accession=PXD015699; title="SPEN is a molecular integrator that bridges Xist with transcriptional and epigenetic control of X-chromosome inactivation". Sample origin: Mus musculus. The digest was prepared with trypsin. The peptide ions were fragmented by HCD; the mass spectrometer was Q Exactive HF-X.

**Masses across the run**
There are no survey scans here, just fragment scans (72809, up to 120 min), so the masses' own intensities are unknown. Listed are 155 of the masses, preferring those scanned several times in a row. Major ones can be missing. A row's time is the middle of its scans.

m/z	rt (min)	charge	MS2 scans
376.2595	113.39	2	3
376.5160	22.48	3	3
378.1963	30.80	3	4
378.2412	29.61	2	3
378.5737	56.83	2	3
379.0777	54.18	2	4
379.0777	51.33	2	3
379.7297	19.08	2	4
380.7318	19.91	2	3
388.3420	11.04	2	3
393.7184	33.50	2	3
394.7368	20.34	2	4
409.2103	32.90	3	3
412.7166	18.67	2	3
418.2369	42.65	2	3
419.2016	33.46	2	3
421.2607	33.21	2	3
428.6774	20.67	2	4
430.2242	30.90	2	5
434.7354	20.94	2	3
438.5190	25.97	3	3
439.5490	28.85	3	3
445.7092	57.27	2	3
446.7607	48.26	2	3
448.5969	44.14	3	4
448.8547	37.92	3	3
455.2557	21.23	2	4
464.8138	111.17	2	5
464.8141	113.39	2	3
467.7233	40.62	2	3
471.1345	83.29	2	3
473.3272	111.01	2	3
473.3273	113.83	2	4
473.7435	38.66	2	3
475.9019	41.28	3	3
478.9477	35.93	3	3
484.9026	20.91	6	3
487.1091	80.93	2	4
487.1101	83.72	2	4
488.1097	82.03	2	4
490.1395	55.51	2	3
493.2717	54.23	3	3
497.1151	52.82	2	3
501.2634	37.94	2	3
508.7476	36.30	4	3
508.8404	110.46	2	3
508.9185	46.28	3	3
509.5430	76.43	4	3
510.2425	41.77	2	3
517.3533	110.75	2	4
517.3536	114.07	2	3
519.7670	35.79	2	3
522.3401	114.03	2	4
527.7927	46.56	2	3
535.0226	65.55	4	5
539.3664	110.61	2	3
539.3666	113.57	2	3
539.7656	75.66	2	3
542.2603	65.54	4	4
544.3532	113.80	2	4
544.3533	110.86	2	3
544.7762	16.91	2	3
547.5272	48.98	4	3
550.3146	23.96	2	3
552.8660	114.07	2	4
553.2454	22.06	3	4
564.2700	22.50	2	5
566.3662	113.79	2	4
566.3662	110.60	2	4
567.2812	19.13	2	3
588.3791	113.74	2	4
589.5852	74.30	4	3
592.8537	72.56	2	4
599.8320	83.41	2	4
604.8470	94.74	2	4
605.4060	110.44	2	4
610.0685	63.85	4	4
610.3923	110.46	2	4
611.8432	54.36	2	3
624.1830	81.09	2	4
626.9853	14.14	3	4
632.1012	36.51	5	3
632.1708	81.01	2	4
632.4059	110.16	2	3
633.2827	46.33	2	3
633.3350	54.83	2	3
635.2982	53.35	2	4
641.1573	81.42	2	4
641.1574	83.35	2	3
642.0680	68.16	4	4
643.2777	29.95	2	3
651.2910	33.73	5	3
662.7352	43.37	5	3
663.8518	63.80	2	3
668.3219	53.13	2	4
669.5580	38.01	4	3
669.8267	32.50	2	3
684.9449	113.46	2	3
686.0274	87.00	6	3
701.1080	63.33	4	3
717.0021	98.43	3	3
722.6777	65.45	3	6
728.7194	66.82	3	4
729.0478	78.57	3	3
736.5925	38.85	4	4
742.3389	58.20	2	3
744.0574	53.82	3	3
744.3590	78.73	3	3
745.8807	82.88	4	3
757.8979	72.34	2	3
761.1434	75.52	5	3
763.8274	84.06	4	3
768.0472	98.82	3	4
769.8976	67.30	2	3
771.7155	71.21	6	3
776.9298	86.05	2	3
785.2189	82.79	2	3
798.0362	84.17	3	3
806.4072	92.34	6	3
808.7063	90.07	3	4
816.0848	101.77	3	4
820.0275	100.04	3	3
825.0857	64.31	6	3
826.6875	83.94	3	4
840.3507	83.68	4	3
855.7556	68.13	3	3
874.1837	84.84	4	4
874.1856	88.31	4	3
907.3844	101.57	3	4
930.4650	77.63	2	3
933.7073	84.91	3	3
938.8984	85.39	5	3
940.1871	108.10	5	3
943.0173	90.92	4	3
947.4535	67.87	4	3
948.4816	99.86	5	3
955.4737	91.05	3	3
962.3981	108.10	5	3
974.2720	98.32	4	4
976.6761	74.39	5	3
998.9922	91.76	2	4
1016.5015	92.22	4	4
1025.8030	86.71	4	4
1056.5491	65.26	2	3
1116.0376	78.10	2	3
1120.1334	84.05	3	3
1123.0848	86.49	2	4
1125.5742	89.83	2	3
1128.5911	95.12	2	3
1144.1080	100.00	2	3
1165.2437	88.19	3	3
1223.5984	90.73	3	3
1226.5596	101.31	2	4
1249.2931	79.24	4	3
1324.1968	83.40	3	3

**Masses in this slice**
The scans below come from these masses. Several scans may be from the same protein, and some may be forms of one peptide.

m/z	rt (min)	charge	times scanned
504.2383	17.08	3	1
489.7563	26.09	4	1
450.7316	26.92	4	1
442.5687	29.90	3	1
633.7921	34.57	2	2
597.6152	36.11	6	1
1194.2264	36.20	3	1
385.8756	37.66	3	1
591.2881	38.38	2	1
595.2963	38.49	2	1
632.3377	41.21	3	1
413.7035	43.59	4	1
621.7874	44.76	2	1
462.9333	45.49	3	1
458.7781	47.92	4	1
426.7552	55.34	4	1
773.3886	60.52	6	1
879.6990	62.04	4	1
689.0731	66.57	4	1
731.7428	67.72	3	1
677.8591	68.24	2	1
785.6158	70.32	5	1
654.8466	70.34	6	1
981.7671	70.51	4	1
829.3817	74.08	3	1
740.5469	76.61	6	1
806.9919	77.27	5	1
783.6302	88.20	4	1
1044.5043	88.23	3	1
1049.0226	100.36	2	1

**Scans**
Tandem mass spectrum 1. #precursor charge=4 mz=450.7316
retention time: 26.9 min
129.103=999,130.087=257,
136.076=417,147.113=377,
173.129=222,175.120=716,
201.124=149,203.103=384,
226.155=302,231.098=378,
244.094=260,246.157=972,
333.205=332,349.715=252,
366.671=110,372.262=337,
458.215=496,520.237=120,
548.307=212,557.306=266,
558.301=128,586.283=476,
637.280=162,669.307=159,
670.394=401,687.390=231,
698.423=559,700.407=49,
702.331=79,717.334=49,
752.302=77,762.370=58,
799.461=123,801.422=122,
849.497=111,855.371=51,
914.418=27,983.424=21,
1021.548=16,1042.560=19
Fragment matches:
129.103: y(1)-H2O
698.423: y(7)
458.215: b(3)
586.283: b(4)
147.113: y(1)
372.262: y(3)
557.306: y(11) 2+
130.087: y(1)-NH3
349.715: y(7) 2+
669.307: b(5)-H2O
201.124: y(6) 3+
799.461: y(8)
855.371: b(7)-H2O
983.424: b(8)-H2O
1042.560: y(10)
Match: RWDQTADQTPGATPKK, near certain

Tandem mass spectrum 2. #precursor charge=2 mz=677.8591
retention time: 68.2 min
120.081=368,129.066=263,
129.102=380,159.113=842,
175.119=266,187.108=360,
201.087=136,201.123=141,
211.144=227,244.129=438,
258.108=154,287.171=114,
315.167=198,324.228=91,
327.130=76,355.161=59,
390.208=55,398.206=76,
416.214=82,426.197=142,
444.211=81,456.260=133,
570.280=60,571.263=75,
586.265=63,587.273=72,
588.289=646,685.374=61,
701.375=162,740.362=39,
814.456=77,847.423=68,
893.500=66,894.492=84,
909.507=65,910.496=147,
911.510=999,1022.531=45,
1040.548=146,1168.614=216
Fragment matches:
911.510: y(7)
120.081: imm(F)
175.119: y(1)
315.167: b(3)
1040.548: y(8)
426.197: b(4)-H2O
456.260: y(7) 2+
287.171: a(3)
894.492: y(7)-NH3
416.214: a(4)
444.211: b(4)
Match: KEGENFKALYR, toss-up

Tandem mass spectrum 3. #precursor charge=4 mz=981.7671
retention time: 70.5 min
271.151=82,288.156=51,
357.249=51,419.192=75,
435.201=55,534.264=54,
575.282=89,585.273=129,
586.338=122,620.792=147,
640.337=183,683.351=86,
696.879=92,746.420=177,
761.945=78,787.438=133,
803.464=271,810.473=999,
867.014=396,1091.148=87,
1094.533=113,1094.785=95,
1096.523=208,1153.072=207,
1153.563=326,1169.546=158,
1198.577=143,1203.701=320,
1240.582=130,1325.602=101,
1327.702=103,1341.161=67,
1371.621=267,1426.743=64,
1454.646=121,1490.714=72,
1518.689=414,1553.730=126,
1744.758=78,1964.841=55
Fragment matches:
810.473: y(15) 2+
1518.689: b(13)
867.014: y(16) 2+
1153.563: b(20) 2+ iso1
1203.701: y(22) 2+
1371.621: b(12)
1096.523: b(19) 2+
1153.072: b(20) 2+
1169.546: b(10)
620.792: b(11) 2+
1240.582: b(11)
585.273: b(10) 2+
575.282: int. PEGYK
683.351: b(6)
271.151: b(2)
761.945: y(14) 2+
1744.758: b(15)
1964.841: b(17)
Match: NRPLSDEELDAMFPEGYKVLPPPAGYVPIRTPARK, very likely

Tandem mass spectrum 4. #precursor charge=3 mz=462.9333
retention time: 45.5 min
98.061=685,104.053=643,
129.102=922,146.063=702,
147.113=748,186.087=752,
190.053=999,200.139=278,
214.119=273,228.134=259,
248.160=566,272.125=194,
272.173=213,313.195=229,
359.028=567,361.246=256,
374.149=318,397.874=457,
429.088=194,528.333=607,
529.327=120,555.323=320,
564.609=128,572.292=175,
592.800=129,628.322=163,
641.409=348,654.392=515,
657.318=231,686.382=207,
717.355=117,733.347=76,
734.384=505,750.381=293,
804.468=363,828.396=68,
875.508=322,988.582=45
Fragment matches:
186.087: b(2)
528.333: y(5)
804.468: y(7)
641.409: y(6)
875.508: y(8)
272.173: y(2)
988.582: y(9)
Match: ANVNLAYLGAKPR, near certain

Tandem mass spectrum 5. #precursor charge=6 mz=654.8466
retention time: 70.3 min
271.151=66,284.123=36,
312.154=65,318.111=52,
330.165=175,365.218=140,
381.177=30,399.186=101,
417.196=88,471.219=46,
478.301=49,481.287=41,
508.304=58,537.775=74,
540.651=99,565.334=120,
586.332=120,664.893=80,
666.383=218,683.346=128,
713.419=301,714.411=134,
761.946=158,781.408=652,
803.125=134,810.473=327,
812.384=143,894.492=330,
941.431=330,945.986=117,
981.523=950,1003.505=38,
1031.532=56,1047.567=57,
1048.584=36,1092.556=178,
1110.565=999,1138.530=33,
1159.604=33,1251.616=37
Same neutral mass as scan 3, in a different charge state and at about the same time. The peaks in common include that scan's b(2), b(6), y(14) 2+ and y(15) 2+.
Fragment matches:
941.431: b(8)
810.473: y(15) 2+
713.419: y(13) 2+
761.946: y(14) 2+
812.384: b(7)
683.346: b(6)
540.651: y(15) 3+
664.893: y(12) 2+
271.151: b(2)
508.304: y(14) 3+
318.111: int. DAM
471.219: b(8) 2+
481.287: b(4)
284.123: int. PEG
Match: NRPLSDEELDAMFPEGYKVLPPPAGYVPIRTPARK, very likely
Probable second peptide in the scan: SLESLDTSLFAK [z=2] - b(3) 330.165, y(3) 365.218, b(4) 417.196, y(4) 478.301, y(5) 565.334, y(6) 666.383, y(7) 781.408, y(8) 894.492, y(9) 981.523, y(10) 1110.565

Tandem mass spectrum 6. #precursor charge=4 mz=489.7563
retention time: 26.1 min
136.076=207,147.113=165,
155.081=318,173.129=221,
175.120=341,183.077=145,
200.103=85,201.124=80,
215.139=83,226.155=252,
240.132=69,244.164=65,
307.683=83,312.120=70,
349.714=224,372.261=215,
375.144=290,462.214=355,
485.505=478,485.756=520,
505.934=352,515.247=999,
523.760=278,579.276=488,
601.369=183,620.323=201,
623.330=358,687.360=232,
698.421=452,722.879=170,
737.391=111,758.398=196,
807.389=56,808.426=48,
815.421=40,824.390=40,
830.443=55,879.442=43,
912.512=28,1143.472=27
Against scan 1, the neutral mass is about 156.10 Da heavier. Recurring here: scan 1's y(1), y(3), y(7) and y(7) 2+.
Fragment matches:
515.247: b(8) 2+
485.756: parent-NH3 4+ iso1
579.276: b(9) 2+
485.505: parent-NH3 4+
698.421: y(7)
349.714: y(7) 2+
372.261: y(3)
601.369: y(6)
147.113: y(1)
Match: RRWDQTADQTPGATPKK, very likely

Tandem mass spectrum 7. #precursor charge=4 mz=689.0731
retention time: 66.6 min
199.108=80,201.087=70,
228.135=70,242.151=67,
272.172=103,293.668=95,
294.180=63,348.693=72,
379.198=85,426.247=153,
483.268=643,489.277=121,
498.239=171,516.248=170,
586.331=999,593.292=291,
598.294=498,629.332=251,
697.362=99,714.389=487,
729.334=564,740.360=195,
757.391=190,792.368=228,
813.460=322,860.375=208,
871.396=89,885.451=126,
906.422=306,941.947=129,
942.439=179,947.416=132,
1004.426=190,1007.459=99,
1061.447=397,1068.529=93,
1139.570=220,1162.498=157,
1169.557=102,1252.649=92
Fragment matches:
906.422: b(15) 2+
593.292: y(5)
792.368: b(13) 2+
740.360: y(6)
942.439: y(8)
941.947: b(16) 2+
1007.459: b(17) 2+
871.396: y(7)
Match: EIDERNRPLSDEELDAMFPEGYK, toss-up

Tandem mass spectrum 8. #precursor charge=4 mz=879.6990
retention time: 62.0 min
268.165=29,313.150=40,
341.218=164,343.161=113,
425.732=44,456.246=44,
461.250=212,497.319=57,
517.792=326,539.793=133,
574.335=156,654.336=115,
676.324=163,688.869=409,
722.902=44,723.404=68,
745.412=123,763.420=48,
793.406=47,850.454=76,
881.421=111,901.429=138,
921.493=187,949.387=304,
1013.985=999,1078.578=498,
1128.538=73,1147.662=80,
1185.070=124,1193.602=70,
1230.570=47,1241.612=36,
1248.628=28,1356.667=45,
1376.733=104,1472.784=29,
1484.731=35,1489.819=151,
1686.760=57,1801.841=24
Fragment matches:
1013.985: y(17) 2+
1078.578: y(9)
688.869: b(13) 2+
517.792: b(10) 2+
461.250: b(9) 2+
921.493: b(9)
341.218: y(3)
676.324: y(17) 3+
574.335: b(11) 2+
1489.819: b(14)
901.429: y(15) 2+
539.793: y(9) 2+
1185.070: y(20) 2+
745.412: b(14) 2+
654.336: b(6)
343.161: int. LND
1376.733: b(13)
1147.662: b(11)
850.454: b(8)
1193.602: y(10)
497.319: y(4)
763.420: y(6)
1356.667: y(11)
425.732: b(8) 2+
456.246: int. LLND
313.150: int. PQS
1241.612: y(21) 2+
1484.731: y(12)
1472.784: b(14)-NH3
268.165: int. APV
1801.841: y(15)
Match: KPGYHAPVALLNDIPQSTEQYDPFAEHRPPK, near certain

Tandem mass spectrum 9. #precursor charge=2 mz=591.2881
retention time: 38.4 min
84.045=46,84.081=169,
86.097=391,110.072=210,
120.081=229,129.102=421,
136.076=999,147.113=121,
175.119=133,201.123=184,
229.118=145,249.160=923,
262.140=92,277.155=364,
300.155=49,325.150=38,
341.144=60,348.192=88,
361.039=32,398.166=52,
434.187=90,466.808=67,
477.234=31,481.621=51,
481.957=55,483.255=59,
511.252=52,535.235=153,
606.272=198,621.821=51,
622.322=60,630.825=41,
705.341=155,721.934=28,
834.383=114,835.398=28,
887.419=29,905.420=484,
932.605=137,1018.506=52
Fragment matches:
136.076: imm(Y)
249.160: a(2)
905.420: y(9)
129.102: y(1)-H2O
86.097: imm(L/I)
277.155: b(2)
606.272: y(6)
201.123: int. EV-CO
84.081: imm(K-NH3)
705.341: y(7)
535.235: y(5)
229.118: int. EV
147.113: y(1)
834.383: y(8)
262.140: y(2)
434.187: y(4)
348.192: b(3)
1018.506: y(10)
300.155: int. AEV
84.045: imm(E-H2O)
477.234: b(4)
Match: YLAEVATGDDK, near certain

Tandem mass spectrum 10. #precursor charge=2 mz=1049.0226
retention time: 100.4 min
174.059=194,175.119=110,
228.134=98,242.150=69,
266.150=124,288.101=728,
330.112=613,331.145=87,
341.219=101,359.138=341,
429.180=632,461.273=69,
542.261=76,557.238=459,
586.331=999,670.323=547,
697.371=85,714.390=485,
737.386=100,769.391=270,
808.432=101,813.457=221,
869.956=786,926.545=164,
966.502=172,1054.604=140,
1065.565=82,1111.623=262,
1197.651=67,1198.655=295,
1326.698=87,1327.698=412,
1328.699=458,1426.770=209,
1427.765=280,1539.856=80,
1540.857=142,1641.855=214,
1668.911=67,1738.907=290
Fragment matches:
869.956: y(15) 2+
288.101: b(2)
359.138: b(3)
1738.907: y(15)
1641.855: y(14)
174.059: b(1)
266.150: int. APP
737.386: y(6)
331.145: a(3)
1326.698: y(11)
542.261: int. PPAFE
461.273: y(4)
1197.651: y(10)
Match: (ac)-MNAPPAFESFLLFEGEKK, very likely

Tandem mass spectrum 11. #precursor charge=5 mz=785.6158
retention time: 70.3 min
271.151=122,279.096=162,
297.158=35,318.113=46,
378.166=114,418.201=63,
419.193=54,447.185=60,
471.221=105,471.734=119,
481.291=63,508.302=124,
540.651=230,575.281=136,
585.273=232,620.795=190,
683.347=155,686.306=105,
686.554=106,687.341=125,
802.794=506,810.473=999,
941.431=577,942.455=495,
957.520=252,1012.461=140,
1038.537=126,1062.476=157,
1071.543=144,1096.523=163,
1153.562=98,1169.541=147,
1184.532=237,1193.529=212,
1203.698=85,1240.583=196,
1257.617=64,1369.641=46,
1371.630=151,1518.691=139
The same neutral mass as scan 3, in a different charge state and at about the same time. Shared peaks include that scan's b(10) 2+, b(11), b(11) 2+, b(12), b(13), b(19) 2+, y(15) 2+ and y(22) 2+.
Fragment matches:
810.473: y(15) 2+
941.431: b(8)
802.794: y(22) 3+
957.520: y(26) 3+
585.273: b(10) 2+
540.651: y(15) 3+
1240.583: b(11)
620.795: b(11) 2+
1096.523: b(19) 2+
683.347: b(6)
1371.630: b(12)
1169.541: b(10)
1518.691: b(13)
575.281: int. PEGYK
508.302: y(14) 3+
271.151: b(2)
471.221: b(8) 2+
686.306: b(12) 2+
1203.698: y(22) 2+
481.291: b(4)
447.185: int. PEGY
318.113: int. DAM
Match: NRPLSDEELDAMFPEGYKVLPPPAGYVPIRTPARK, very likely

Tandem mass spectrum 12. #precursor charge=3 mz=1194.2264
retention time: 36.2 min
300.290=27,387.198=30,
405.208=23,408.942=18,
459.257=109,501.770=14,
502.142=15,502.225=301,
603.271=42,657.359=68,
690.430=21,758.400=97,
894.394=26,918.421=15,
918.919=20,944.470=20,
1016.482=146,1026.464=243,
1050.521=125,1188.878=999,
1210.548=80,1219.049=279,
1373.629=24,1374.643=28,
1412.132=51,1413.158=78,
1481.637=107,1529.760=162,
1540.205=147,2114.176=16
Fragment matches:
502.225: b(4)
1219.049: b(23) 2+
1026.464: b(19) 2+
1529.760: y(16)
1540.205: y(31) 2+
1050.521: y(21) 2+
459.257: y(5)
1481.637: b(14)
758.400: y(8)
1210.548: b(23)-NH3 2+
657.359: y(7)
1412.132: b(27) 2+
603.271: b(5)
387.198: b(3)
1374.643: y(15) iso1
894.394: b(8)
1373.629: y(15)
918.919: b(17) 2+ iso1
944.470: y(10)
918.421: b(17) 2+
Match: TERDTPGHGSGWAETPRTDRGGDSIGETPTPGASK, very likely

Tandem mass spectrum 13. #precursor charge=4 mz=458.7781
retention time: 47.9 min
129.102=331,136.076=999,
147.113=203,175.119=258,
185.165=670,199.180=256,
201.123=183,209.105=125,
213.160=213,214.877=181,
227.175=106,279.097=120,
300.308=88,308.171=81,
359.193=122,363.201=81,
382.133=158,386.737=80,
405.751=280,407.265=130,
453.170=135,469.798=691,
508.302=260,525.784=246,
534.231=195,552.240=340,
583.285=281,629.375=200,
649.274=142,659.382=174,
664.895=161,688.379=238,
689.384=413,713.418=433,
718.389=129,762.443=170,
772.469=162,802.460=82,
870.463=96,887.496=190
Compared with scan 5, the neutral mass is about 2091.95 Da lighter. The peaks in common include scan 5's y(12) 2+, y(13) 2+ and y(14) 3+.
Fragment matches:
136.076: imm(Y)
469.798: y(8) 2+
185.165: a(2)
713.418: y(13) 2+
129.102: y(1)-H2O
583.285: int. PPPAGY
508.302: y(14) 3+
213.160: b(2)
147.113: y(1)
629.375: y(11) 2+
664.895: y(12) 2+
407.265: b(4)
363.201: int. PPPA
Match: VLPPPAGYVPIRTPARK, very likely
Probable second peptide in the scan: VAHEDPMYDIIRENK [z=4] - b(3) 308.171, b(5) 552.240, y(5) 659.382, y(6) 772.469, y(7) 887.496

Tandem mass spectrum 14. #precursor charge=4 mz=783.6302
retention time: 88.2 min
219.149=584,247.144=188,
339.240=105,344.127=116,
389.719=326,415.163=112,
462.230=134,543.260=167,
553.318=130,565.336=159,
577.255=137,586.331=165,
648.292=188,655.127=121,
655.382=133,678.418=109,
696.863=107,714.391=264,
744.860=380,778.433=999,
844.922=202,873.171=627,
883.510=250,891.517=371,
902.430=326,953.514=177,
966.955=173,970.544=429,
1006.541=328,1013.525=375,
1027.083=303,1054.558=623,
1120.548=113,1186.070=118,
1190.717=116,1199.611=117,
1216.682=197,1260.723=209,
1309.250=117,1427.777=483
Fragment matches:
744.860: y(13) 2+
1013.525: b(9)
902.430: y(16) 2+
844.922: y(15) 2+
648.292: y(6)
966.955: y(17) 2+
577.255: y(5)
462.230: y(4)
1186.070: b(20) 2+
1199.611: b(10)
1120.548: y(10)
Match: GELRDTILDWEDSLPDRDLMLADEASR, very likely
Probable second peptide in the scan: VFPMDAKPSLLTPPGSILISSPIKPNPLDLPQLQHR [z=5] - b(2) 247.144, y(4) 553.318, y(6) 778.433, y(7) 891.517, y(8) 1006.541, y(10) 1216.682, y(12) 1427.777

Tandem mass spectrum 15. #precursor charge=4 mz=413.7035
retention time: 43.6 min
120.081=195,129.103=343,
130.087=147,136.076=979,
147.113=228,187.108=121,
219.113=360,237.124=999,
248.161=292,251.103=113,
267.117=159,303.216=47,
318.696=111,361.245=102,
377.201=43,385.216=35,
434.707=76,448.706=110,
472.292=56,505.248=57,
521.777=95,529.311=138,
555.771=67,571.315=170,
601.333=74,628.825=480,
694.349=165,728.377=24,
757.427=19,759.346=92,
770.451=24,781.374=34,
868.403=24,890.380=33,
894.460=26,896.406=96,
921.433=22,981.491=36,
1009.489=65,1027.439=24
Fragment matches:
237.124: a(2)
136.076: imm(Y)
628.825: y(10) 2+
129.103: y(1)-H2O
248.161: y(2)
147.113: y(1)
571.315: y(9) 2+
694.349: y(11) 2+
130.087: y(1)-NH3
361.245: y(3)
521.777: y(8) 2+
Match: TYMDVMREQHLTK, near certain

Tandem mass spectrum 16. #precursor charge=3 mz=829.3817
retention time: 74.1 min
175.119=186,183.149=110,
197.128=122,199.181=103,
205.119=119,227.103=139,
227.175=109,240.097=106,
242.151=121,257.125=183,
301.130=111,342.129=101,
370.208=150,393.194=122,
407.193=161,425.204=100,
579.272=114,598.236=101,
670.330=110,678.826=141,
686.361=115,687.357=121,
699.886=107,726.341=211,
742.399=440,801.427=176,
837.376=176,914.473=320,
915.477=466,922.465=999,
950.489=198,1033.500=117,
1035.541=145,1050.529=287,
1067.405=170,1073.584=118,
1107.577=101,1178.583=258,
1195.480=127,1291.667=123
Fragment matches:
922.465: y(7)
1050.529: y(8)
1178.583: y(9)
726.341: y(5)
175.119: y(1)
370.208: int. QQL
1195.480: b(10)
1291.667: y(10)
393.194: y(3)
1033.500: y(8)-NH3
579.272: y(4)
598.236: b(10) 2+
Match: EGHDWENAQQLQQPVFWSMR, very likely

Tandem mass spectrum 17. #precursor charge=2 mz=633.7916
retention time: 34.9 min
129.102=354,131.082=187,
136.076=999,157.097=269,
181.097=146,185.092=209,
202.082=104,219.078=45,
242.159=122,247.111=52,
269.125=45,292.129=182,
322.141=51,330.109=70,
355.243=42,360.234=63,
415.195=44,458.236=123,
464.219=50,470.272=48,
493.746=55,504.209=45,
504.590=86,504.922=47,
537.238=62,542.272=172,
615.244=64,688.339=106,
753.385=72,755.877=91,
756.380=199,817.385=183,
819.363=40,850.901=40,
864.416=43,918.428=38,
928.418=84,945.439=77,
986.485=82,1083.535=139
Fragment matches:
136.076: imm(Y)
131.082: a(2)
817.385: y(7)
242.159: y(2)
688.339: y(6)
928.418: y(8)-NH3
945.439: y(8)
753.385: y(7)-CH4SO
322.141: b(3)
464.219: y(8)-H2O 2+
470.272: y(4)
355.243: y(3)
Match: SAYQEAM(ox)DISK(+8), near certain

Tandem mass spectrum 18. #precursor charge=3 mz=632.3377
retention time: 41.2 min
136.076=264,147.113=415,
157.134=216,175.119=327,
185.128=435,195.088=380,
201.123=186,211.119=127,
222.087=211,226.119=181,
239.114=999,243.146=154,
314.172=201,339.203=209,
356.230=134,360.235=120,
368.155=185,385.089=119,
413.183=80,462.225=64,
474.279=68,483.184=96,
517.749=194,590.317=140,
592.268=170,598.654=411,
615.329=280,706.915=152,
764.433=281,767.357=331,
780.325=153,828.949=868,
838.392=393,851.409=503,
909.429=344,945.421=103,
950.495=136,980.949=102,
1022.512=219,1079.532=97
Fragment matches:
239.114: b(2)
828.949: y(14) 2+
147.113: y(1)
598.654: y(15) 3+
764.433: y(13) 2+
314.172: int. IEA
368.155: b(3)
706.915: y(12) 2+
211.119: a(2)
483.184: b(4)
Match: THEDIEAQIREIQGKK, very likely

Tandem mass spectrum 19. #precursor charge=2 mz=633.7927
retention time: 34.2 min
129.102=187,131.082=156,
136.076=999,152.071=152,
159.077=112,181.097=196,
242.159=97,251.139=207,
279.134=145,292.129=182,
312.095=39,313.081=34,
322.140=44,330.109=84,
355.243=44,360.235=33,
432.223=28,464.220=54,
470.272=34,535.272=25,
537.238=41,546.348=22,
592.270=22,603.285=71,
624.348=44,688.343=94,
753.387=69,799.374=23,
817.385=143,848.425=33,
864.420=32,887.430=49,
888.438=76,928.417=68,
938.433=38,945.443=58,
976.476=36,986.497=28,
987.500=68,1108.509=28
Same precursor as scan 17. Recurring here: scan 17's b(3), y(2), y(3), y(4), y(6), y(7) and y(8).
Fragment matches:
136.076: imm(Y)
292.129: int. YQ
131.082: a(2)
817.385: y(7)
159.077: b(2)
242.159: y(2)
688.343: y(6)
753.387: y(7)-CH4SO
928.417: y(8)-NH3
945.443: y(8)
464.220: y(8)-H2O 2+
624.348: y(6)-CH4SO
322.140: b(3)
355.243: y(3)
470.272: y(4)
1108.509: y(9)
799.374: y(7)-H2O
Match: SAYQEAM(ox)DISK(+8), near certain

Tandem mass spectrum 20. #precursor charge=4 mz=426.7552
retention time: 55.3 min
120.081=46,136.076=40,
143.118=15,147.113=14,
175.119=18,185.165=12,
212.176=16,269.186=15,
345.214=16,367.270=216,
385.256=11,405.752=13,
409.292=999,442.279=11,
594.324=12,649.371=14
Fragment matches:
136.076: imm(Y)
175.119: y(1)
649.371: y(12) 2+
405.752: y(7) 2+
185.165: a(2)
Match: VLPPPAGYVPIRTPAR, toss-up

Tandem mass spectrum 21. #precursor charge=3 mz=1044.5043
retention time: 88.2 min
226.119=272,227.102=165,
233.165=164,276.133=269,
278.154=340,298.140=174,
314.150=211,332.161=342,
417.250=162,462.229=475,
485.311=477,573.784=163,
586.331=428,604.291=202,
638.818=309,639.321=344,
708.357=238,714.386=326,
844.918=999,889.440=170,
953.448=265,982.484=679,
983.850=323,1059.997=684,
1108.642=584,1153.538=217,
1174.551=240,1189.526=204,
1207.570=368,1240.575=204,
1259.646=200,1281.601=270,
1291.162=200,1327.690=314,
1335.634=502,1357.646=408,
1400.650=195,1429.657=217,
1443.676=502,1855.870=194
Fragment matches:
844.918: y(15) 2+
1059.997: y(18) 2+
982.484: y(25) 3+
1335.634: b(23) 2+
1443.676: b(12)
462.229: y(4)
639.321: y(11) 2+ iso1
638.818: y(11) 2+
1855.870: b(16)
Match: GELRDTILDWEDSLPDRDLMLADEASR, toss-up

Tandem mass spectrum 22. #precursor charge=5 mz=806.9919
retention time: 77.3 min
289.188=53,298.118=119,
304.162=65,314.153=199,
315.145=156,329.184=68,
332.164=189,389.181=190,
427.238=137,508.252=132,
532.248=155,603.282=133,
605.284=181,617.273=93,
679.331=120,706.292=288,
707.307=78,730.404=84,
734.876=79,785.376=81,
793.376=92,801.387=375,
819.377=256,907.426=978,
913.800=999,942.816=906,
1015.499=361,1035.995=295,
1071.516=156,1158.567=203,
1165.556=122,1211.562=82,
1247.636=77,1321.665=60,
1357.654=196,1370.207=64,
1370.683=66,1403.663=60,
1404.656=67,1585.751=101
Fragment matches:
907.426: y(15) 2+
801.387: y(13) 2+
1015.499: b(20)-H2O 2+
1035.995: y(18) 2+
605.284: y(15) 3+
1071.516: y(19) 2+
329.184: int. AGIS
304.162: y(2)
Match: LMWQSSSVVFHTGAGISTASGIPDFRGPHGVWTMEER, toss-up

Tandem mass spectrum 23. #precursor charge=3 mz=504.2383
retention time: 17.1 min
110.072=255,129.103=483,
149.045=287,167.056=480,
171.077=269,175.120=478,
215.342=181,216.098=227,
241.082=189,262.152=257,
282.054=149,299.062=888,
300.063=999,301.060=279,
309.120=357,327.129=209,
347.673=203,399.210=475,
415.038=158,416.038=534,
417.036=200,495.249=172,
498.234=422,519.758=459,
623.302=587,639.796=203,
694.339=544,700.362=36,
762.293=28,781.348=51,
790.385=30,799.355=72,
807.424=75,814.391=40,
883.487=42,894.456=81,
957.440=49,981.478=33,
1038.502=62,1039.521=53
Fragment matches:
623.302: y(5)
694.339: y(6)
175.120: y(1)
399.210: y(3)
519.758: y(10) 2+
498.234: parent-H2O 3+
262.152: y(2)
110.072: imm(H)
216.098: b(2)
327.129: b(3)-NH3
347.673: y(6) 2+
639.796: y(12)-NH3 2+
894.456: y(8)
807.424: y(7)
799.355: b(8)-H2O
1038.502: y(10)
Match: QSQEGSSLASHHSR, near certain

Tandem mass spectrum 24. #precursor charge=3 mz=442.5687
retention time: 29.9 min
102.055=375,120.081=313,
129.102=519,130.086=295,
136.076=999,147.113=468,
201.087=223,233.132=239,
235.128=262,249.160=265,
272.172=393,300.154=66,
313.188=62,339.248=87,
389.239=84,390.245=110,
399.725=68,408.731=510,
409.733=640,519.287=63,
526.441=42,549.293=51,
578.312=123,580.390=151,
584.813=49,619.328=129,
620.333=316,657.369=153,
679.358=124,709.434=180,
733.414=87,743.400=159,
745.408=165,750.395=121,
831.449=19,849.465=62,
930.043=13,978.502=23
Against scan 9, the neutral mass is about 144.12 Da heavier. Shifted by that mass: scan 9's y(4) to 578.312 (y(5) here), y(5) to 679.358 (y(6) here), y(6) to 750.395 (y(7) here), y(7) to 849.465 (y(8) here), y(8) to 978.502 (y(9) here).
Fragment matches:
136.076: imm(Y)
102.055: imm(E)
249.160: a(2)
679.358: y(6)
578.312: y(5)
750.395: y(7)
389.239: y(3)-NH3
300.154: int. AEV
849.465: y(8)
978.502: y(9)
831.449: y(8)-H2O
Match: YLAEVATGDDK(+8)K(+8), likely

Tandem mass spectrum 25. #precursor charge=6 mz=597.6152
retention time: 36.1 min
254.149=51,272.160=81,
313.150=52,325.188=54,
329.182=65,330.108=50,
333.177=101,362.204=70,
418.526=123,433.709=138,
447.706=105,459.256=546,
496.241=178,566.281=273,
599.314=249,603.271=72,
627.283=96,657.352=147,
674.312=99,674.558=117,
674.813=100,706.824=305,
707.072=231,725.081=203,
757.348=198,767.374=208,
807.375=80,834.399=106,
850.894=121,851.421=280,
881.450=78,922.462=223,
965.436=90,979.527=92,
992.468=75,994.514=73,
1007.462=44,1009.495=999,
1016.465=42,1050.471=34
The same neutral mass as scan 12, at another charge and at about the same time. The peaks in common include that scan's b(5), y(5) and y(7).
Fragment matches:
459.256: y(5)
767.374: y(23) 3+
757.348: b(7)
657.352: y(7)
447.706: b(8) 2+
603.271: b(5)
362.204: y(4)
329.182: y(7) 2+
313.150: int. PGAS
Match: TERDTPGHGSGWAETPRTDRGGDSIGETPTPGASK, toss-up
Probable second peptide in the scan: AISAQQVYGEK [z=2] - b(3) 272.160, y(3) 333.177, y(4) 496.241, b(6) 599.314, y(7) 851.421, y(8) 922.462, y(9) 1009.495

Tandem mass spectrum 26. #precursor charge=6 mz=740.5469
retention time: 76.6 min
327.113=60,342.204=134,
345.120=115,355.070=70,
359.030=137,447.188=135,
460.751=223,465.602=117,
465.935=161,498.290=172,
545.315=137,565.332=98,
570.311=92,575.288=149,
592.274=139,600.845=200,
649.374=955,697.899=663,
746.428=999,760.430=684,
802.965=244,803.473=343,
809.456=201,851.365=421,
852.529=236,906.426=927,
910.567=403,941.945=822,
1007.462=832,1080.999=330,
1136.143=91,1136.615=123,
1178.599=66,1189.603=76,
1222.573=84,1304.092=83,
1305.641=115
Fragment matches:
746.428: y(14) 2+
649.374: y(12) 2+
906.426: b(15) 2+
1007.462: b(17) 2+
941.945: b(16) 2+
697.899: y(13) 2+
803.473: y(15) 2+ iso1
1080.999: b(18) 2+
802.965: y(15) 2+
600.845: y(11) 2+
465.935: y(13) 3+ iso1
447.188: int. PEGY
465.602: y(13) 3+
565.332: y(10) 2+
1222.573: b(21) 2+
1304.092: b(22) 2+
Match: EIDERNRPLSDEELDAMFPEGYKVLPPPAGYVPIRTPAR, very likely

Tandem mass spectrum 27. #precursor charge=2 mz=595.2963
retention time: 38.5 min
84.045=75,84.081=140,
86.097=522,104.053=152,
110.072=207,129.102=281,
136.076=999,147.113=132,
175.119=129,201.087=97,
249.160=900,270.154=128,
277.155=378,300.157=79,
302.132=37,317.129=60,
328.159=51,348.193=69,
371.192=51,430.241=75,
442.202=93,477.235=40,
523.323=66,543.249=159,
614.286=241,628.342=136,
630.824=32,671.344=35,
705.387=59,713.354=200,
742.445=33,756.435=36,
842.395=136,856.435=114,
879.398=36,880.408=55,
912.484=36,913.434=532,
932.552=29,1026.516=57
Relative to scan 9, this peptide measures about 8.02 Da heavier. The peaks in common include scan 9's b(2), b(3) and b(4). Shifted by that mass: scan 9's y(2) to 270.154, y(4) to 442.202, y(5) to 543.249, y(6) to 614.286, y(7) to 713.354.
Fragment matches:
136.076: imm(Y)
249.160: a(2)
913.434: y(9)
86.097: imm(L/I)
277.155: b(2)
614.286: y(6)
713.354: y(7)
543.249: y(5)
842.395: y(8)
270.154: y(2)
201.087: int. AE
442.202: y(4)
300.157: int. AEV
84.045: imm(E-H2O)
348.193: b(3)
1026.516: y(10)
371.192: int. AEVA
477.235: b(4)
Match: YLAEVATGDDK(+8), near certain

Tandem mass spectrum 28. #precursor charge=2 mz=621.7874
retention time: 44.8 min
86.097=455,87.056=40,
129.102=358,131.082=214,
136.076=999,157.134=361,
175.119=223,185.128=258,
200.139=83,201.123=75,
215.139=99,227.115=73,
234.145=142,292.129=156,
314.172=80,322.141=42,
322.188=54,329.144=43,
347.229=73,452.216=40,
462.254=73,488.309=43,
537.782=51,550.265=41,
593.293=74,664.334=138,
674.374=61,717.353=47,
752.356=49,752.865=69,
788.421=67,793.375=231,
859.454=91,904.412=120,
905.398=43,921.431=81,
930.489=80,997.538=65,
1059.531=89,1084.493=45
Against scan 17, the neutral mass is about 24.01 Da lighter. The peaks in common include scan 17's b(3). Shifted by that mass: that scan's y(6) to 664.334, y(7) to 793.375, y(8) to 921.431.
Fragment matches:
136.076: imm(Y)
86.097: imm(L/I)
129.102: y(1)-H2O
793.375: y(7)
131.082: a(2)
292.129: int. YQ
234.145: y(2)
664.334: y(6)
904.412: y(8)-NH3
921.431: y(8)
201.123: int. IS
593.293: y(5)
462.254: y(4)
347.229: y(3)
1084.493: y(9)
329.144: int. QEA
322.141: b(3)
452.216: y(8)-H2O 2+
Match: SAYQEAMDISK, near certain

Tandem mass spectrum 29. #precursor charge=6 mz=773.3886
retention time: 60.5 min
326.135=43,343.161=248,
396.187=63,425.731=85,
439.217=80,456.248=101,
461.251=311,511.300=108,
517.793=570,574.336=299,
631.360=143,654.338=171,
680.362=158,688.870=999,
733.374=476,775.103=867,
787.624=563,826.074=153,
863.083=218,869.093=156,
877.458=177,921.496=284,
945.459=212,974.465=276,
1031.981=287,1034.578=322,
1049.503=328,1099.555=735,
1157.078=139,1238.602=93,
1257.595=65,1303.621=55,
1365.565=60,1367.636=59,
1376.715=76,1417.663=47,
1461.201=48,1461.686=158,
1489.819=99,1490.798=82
Against scan 8, this peptide measures about 1119.52 Da heavier. The peaks in common include that scan's b(8) 2+, b(9), b(9) 2+, b(10) 2+, b(11) 2+, b(13), b(13) 2+ and b(14). Shifted by that mass, divided by the ion's charge: scan 8's y(9) 2+ to 1099.555 (y(18) 2+ here), y(15) 2+ to 1461.201 (y(24) 2+ here), y(17) 3+ to 1049.503 (y(26) 3+ here).
Fragment matches:
688.870: b(13) 2+
1099.555: y(18) 2+
517.793: b(10) 2+
733.374: y(18) 3+
1049.503: y(26) 3+
1034.578: b(10)
461.251: b(9) 2+
574.336: b(11) 2+
921.496: b(9)
974.465: y(24) 3+
343.161: int. LND
945.459: y(23) 3+
877.458: y(14) 2+
654.338: b(6)
680.362: b(13)-NH3 2+
826.074: y(20) 3+
631.360: b(12) 2+
1157.078: y(19) 2+
456.248: int. LLND
1489.819: b(14)
1238.602: y(20) 2+
425.731: b(8) 2+
439.217: y(3)
1376.715: b(13)
1461.201: y(24) 2+
1417.663: y(23) 2+
Match: KPGYHAPVALLNDIPQSTEQYDPFAEHRPPKIADREDEYK, very likely

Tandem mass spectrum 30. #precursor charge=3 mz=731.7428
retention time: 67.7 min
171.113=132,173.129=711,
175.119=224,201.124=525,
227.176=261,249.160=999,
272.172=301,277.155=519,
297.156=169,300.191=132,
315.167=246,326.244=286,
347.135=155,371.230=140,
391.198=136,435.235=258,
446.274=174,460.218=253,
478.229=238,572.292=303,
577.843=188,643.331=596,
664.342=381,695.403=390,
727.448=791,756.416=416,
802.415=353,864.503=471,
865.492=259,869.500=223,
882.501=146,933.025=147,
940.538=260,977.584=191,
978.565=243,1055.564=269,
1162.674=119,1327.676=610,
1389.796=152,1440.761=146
Fragment matches:
727.448: y(6)
173.129: a(2)
201.124: b(2)
864.503: y(7)
695.403: y(12) 2+
175.119: y(1)
977.584: y(8)
1389.796: y(12)
933.025: y(17) 2+
882.501: y(16) 2+
Match: SLQTGFAVGVQQLHPTLIQR, very likely
Probable second peptide in the scan: IYNSIYIGSQDALIAHYPR [z=3] - y(2) 272.172, b(2) 277.155, b(3) 391.198, y(3) 435.235, b(4) 478.229, y(4) 572.292, y(5) 643.331, y(6) 756.416, y(7) 869.500, y(8) 940.538, y(9) 1055.564, y(12) 1327.676, y(13) 1440.761

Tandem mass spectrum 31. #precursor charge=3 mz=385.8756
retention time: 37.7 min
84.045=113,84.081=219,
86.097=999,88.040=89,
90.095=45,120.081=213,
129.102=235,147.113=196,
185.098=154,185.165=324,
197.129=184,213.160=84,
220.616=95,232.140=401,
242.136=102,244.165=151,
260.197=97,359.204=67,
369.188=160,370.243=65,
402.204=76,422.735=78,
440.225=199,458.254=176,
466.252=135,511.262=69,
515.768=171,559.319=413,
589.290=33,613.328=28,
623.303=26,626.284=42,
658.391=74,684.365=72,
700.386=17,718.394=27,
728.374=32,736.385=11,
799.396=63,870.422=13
Fragment matches:
129.102: y(1)-H2O
84.081: imm(K-NH3)
440.225: b(4)
147.113: y(1)
244.165: y(2)
220.616: b(4) 2+
88.040: a(1)
511.262: b(5)
Match: DARPASSAGVPK, likely

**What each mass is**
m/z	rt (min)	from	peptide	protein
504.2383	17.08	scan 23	QSQEGSSLASHHSR	Tfap2c
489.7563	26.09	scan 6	RRWDQTADQTPGATPKK	Sf3b1
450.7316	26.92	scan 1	RWDQTADQTPGATPKK	Sf3b1
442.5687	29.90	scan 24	YLAEVATGDDK(+8)K(+8) (uncertain)	Sfn, if the peptide is right
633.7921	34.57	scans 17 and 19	SAYQEAM(ox)DISK(+8)	Sfn
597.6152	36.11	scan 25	TERDTPGHGSGWAETPRTDRGGDSIGETPTPGASK (uncertain)	Sf3b1, if the peptide is right
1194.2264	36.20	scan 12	TERDTPGHGSGWAETPRTDRGGDSIGETPTPGASK	Sf3b1
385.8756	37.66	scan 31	DARPASSAGVPK (uncertain)	Ttc9, if the peptide is right
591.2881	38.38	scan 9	YLAEVATGDDK	Sfn
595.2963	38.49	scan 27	YLAEVATGDDK(+8)	Sfn
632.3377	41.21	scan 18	THEDIEAQIREIQGKK	Sf3b1
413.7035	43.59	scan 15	TYMDVMREQHLTK	Sf3b1
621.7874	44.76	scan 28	SAYQEAMDISK	Sfn
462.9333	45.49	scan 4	ANVNLAYLGAKPR	Rbm38 (or a close relative)
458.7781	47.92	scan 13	VLPPPAGYVPIRTPARK	Sf3b1
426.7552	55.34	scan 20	VLPPPAGYVPIRTPAR (uncertain)	Sf3b1, if the peptide is right
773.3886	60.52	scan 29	KPGYHAPVALLNDIPQSTEQYDPFAEHRPPKIADREDEYK	Sf3b1
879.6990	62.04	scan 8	KPGYHAPVALLNDIPQSTEQYDPFAEHRPPK	Sf3b1
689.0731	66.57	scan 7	EIDERNRPLSDEELDAMFPEGYK (uncertain)	Sf3b1, if the peptide is right
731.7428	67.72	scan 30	SLQTGFAVGVQQLHPTLIQR	Rbm38
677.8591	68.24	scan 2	KEGENFKALYR (only a guess)	Ttc9, if the peptide is right
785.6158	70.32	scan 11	NRPLSDEELDAMFPEGYKVLPPPAGYVPIRTPARK	Sf3b1
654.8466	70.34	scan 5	NRPLSDEELDAMFPEGYKVLPPPAGYVPIRTPARK	Sf3b1
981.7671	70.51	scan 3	NRPLSDEELDAMFPEGYKVLPPPAGYVPIRTPARK	Sf3b1
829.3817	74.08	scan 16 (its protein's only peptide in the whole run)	EGHDWENAQQLQQPVFWSMR	Rhox1 (rests on one peptide)
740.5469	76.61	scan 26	EIDERNRPLSDEELDAMFPEGYKVLPPPAGYVPIRTPAR	Sf3b1
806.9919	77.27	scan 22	LMWQSSSVVFHTGAGISTASGIPDFRGPHGVWTMEER (uncertain)	Sirt6, if the peptide is right
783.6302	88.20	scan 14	GELRDTILDWEDSLPDRDLMLADEASR	Sirt6
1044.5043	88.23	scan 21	GELRDTILDWEDSLPDRDLMLADEASR (uncertain)	Sirt6, if the peptide is right
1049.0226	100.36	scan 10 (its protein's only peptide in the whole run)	(ac)-MNAPPAFESFLLFEGEKK	Polr2j (rests on one peptide)

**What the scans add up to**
- Scans 1, 3, 5, 6, 8, 11, 12, 13, 15, 18, 26 and 29: 10 peptides of Splicing factor 3B subunit 1 (Sf3b1, Q99NB9). These scans cover residues 7-22, 81-120, 151-163, 198-214, 299-333 and 391-430 of its 1304 residues. Scans 7, 20 and 25 may belong here too.
- Scans 4 and 30: 2 peptides of RNA-binding protein 38 (Rbm38, Q62176). These scans cover residues 102-134 of its 237 residues. 1 of the peptides could also come from a close relative.
- Scans 9, 17, 19, 27 and 28: 2 peptides of 14-3-3 protein sigma (Sfn, O70456). These scans cover residues 130-140 and 149-159 of its 248 residues. Scan 24 may belong here too.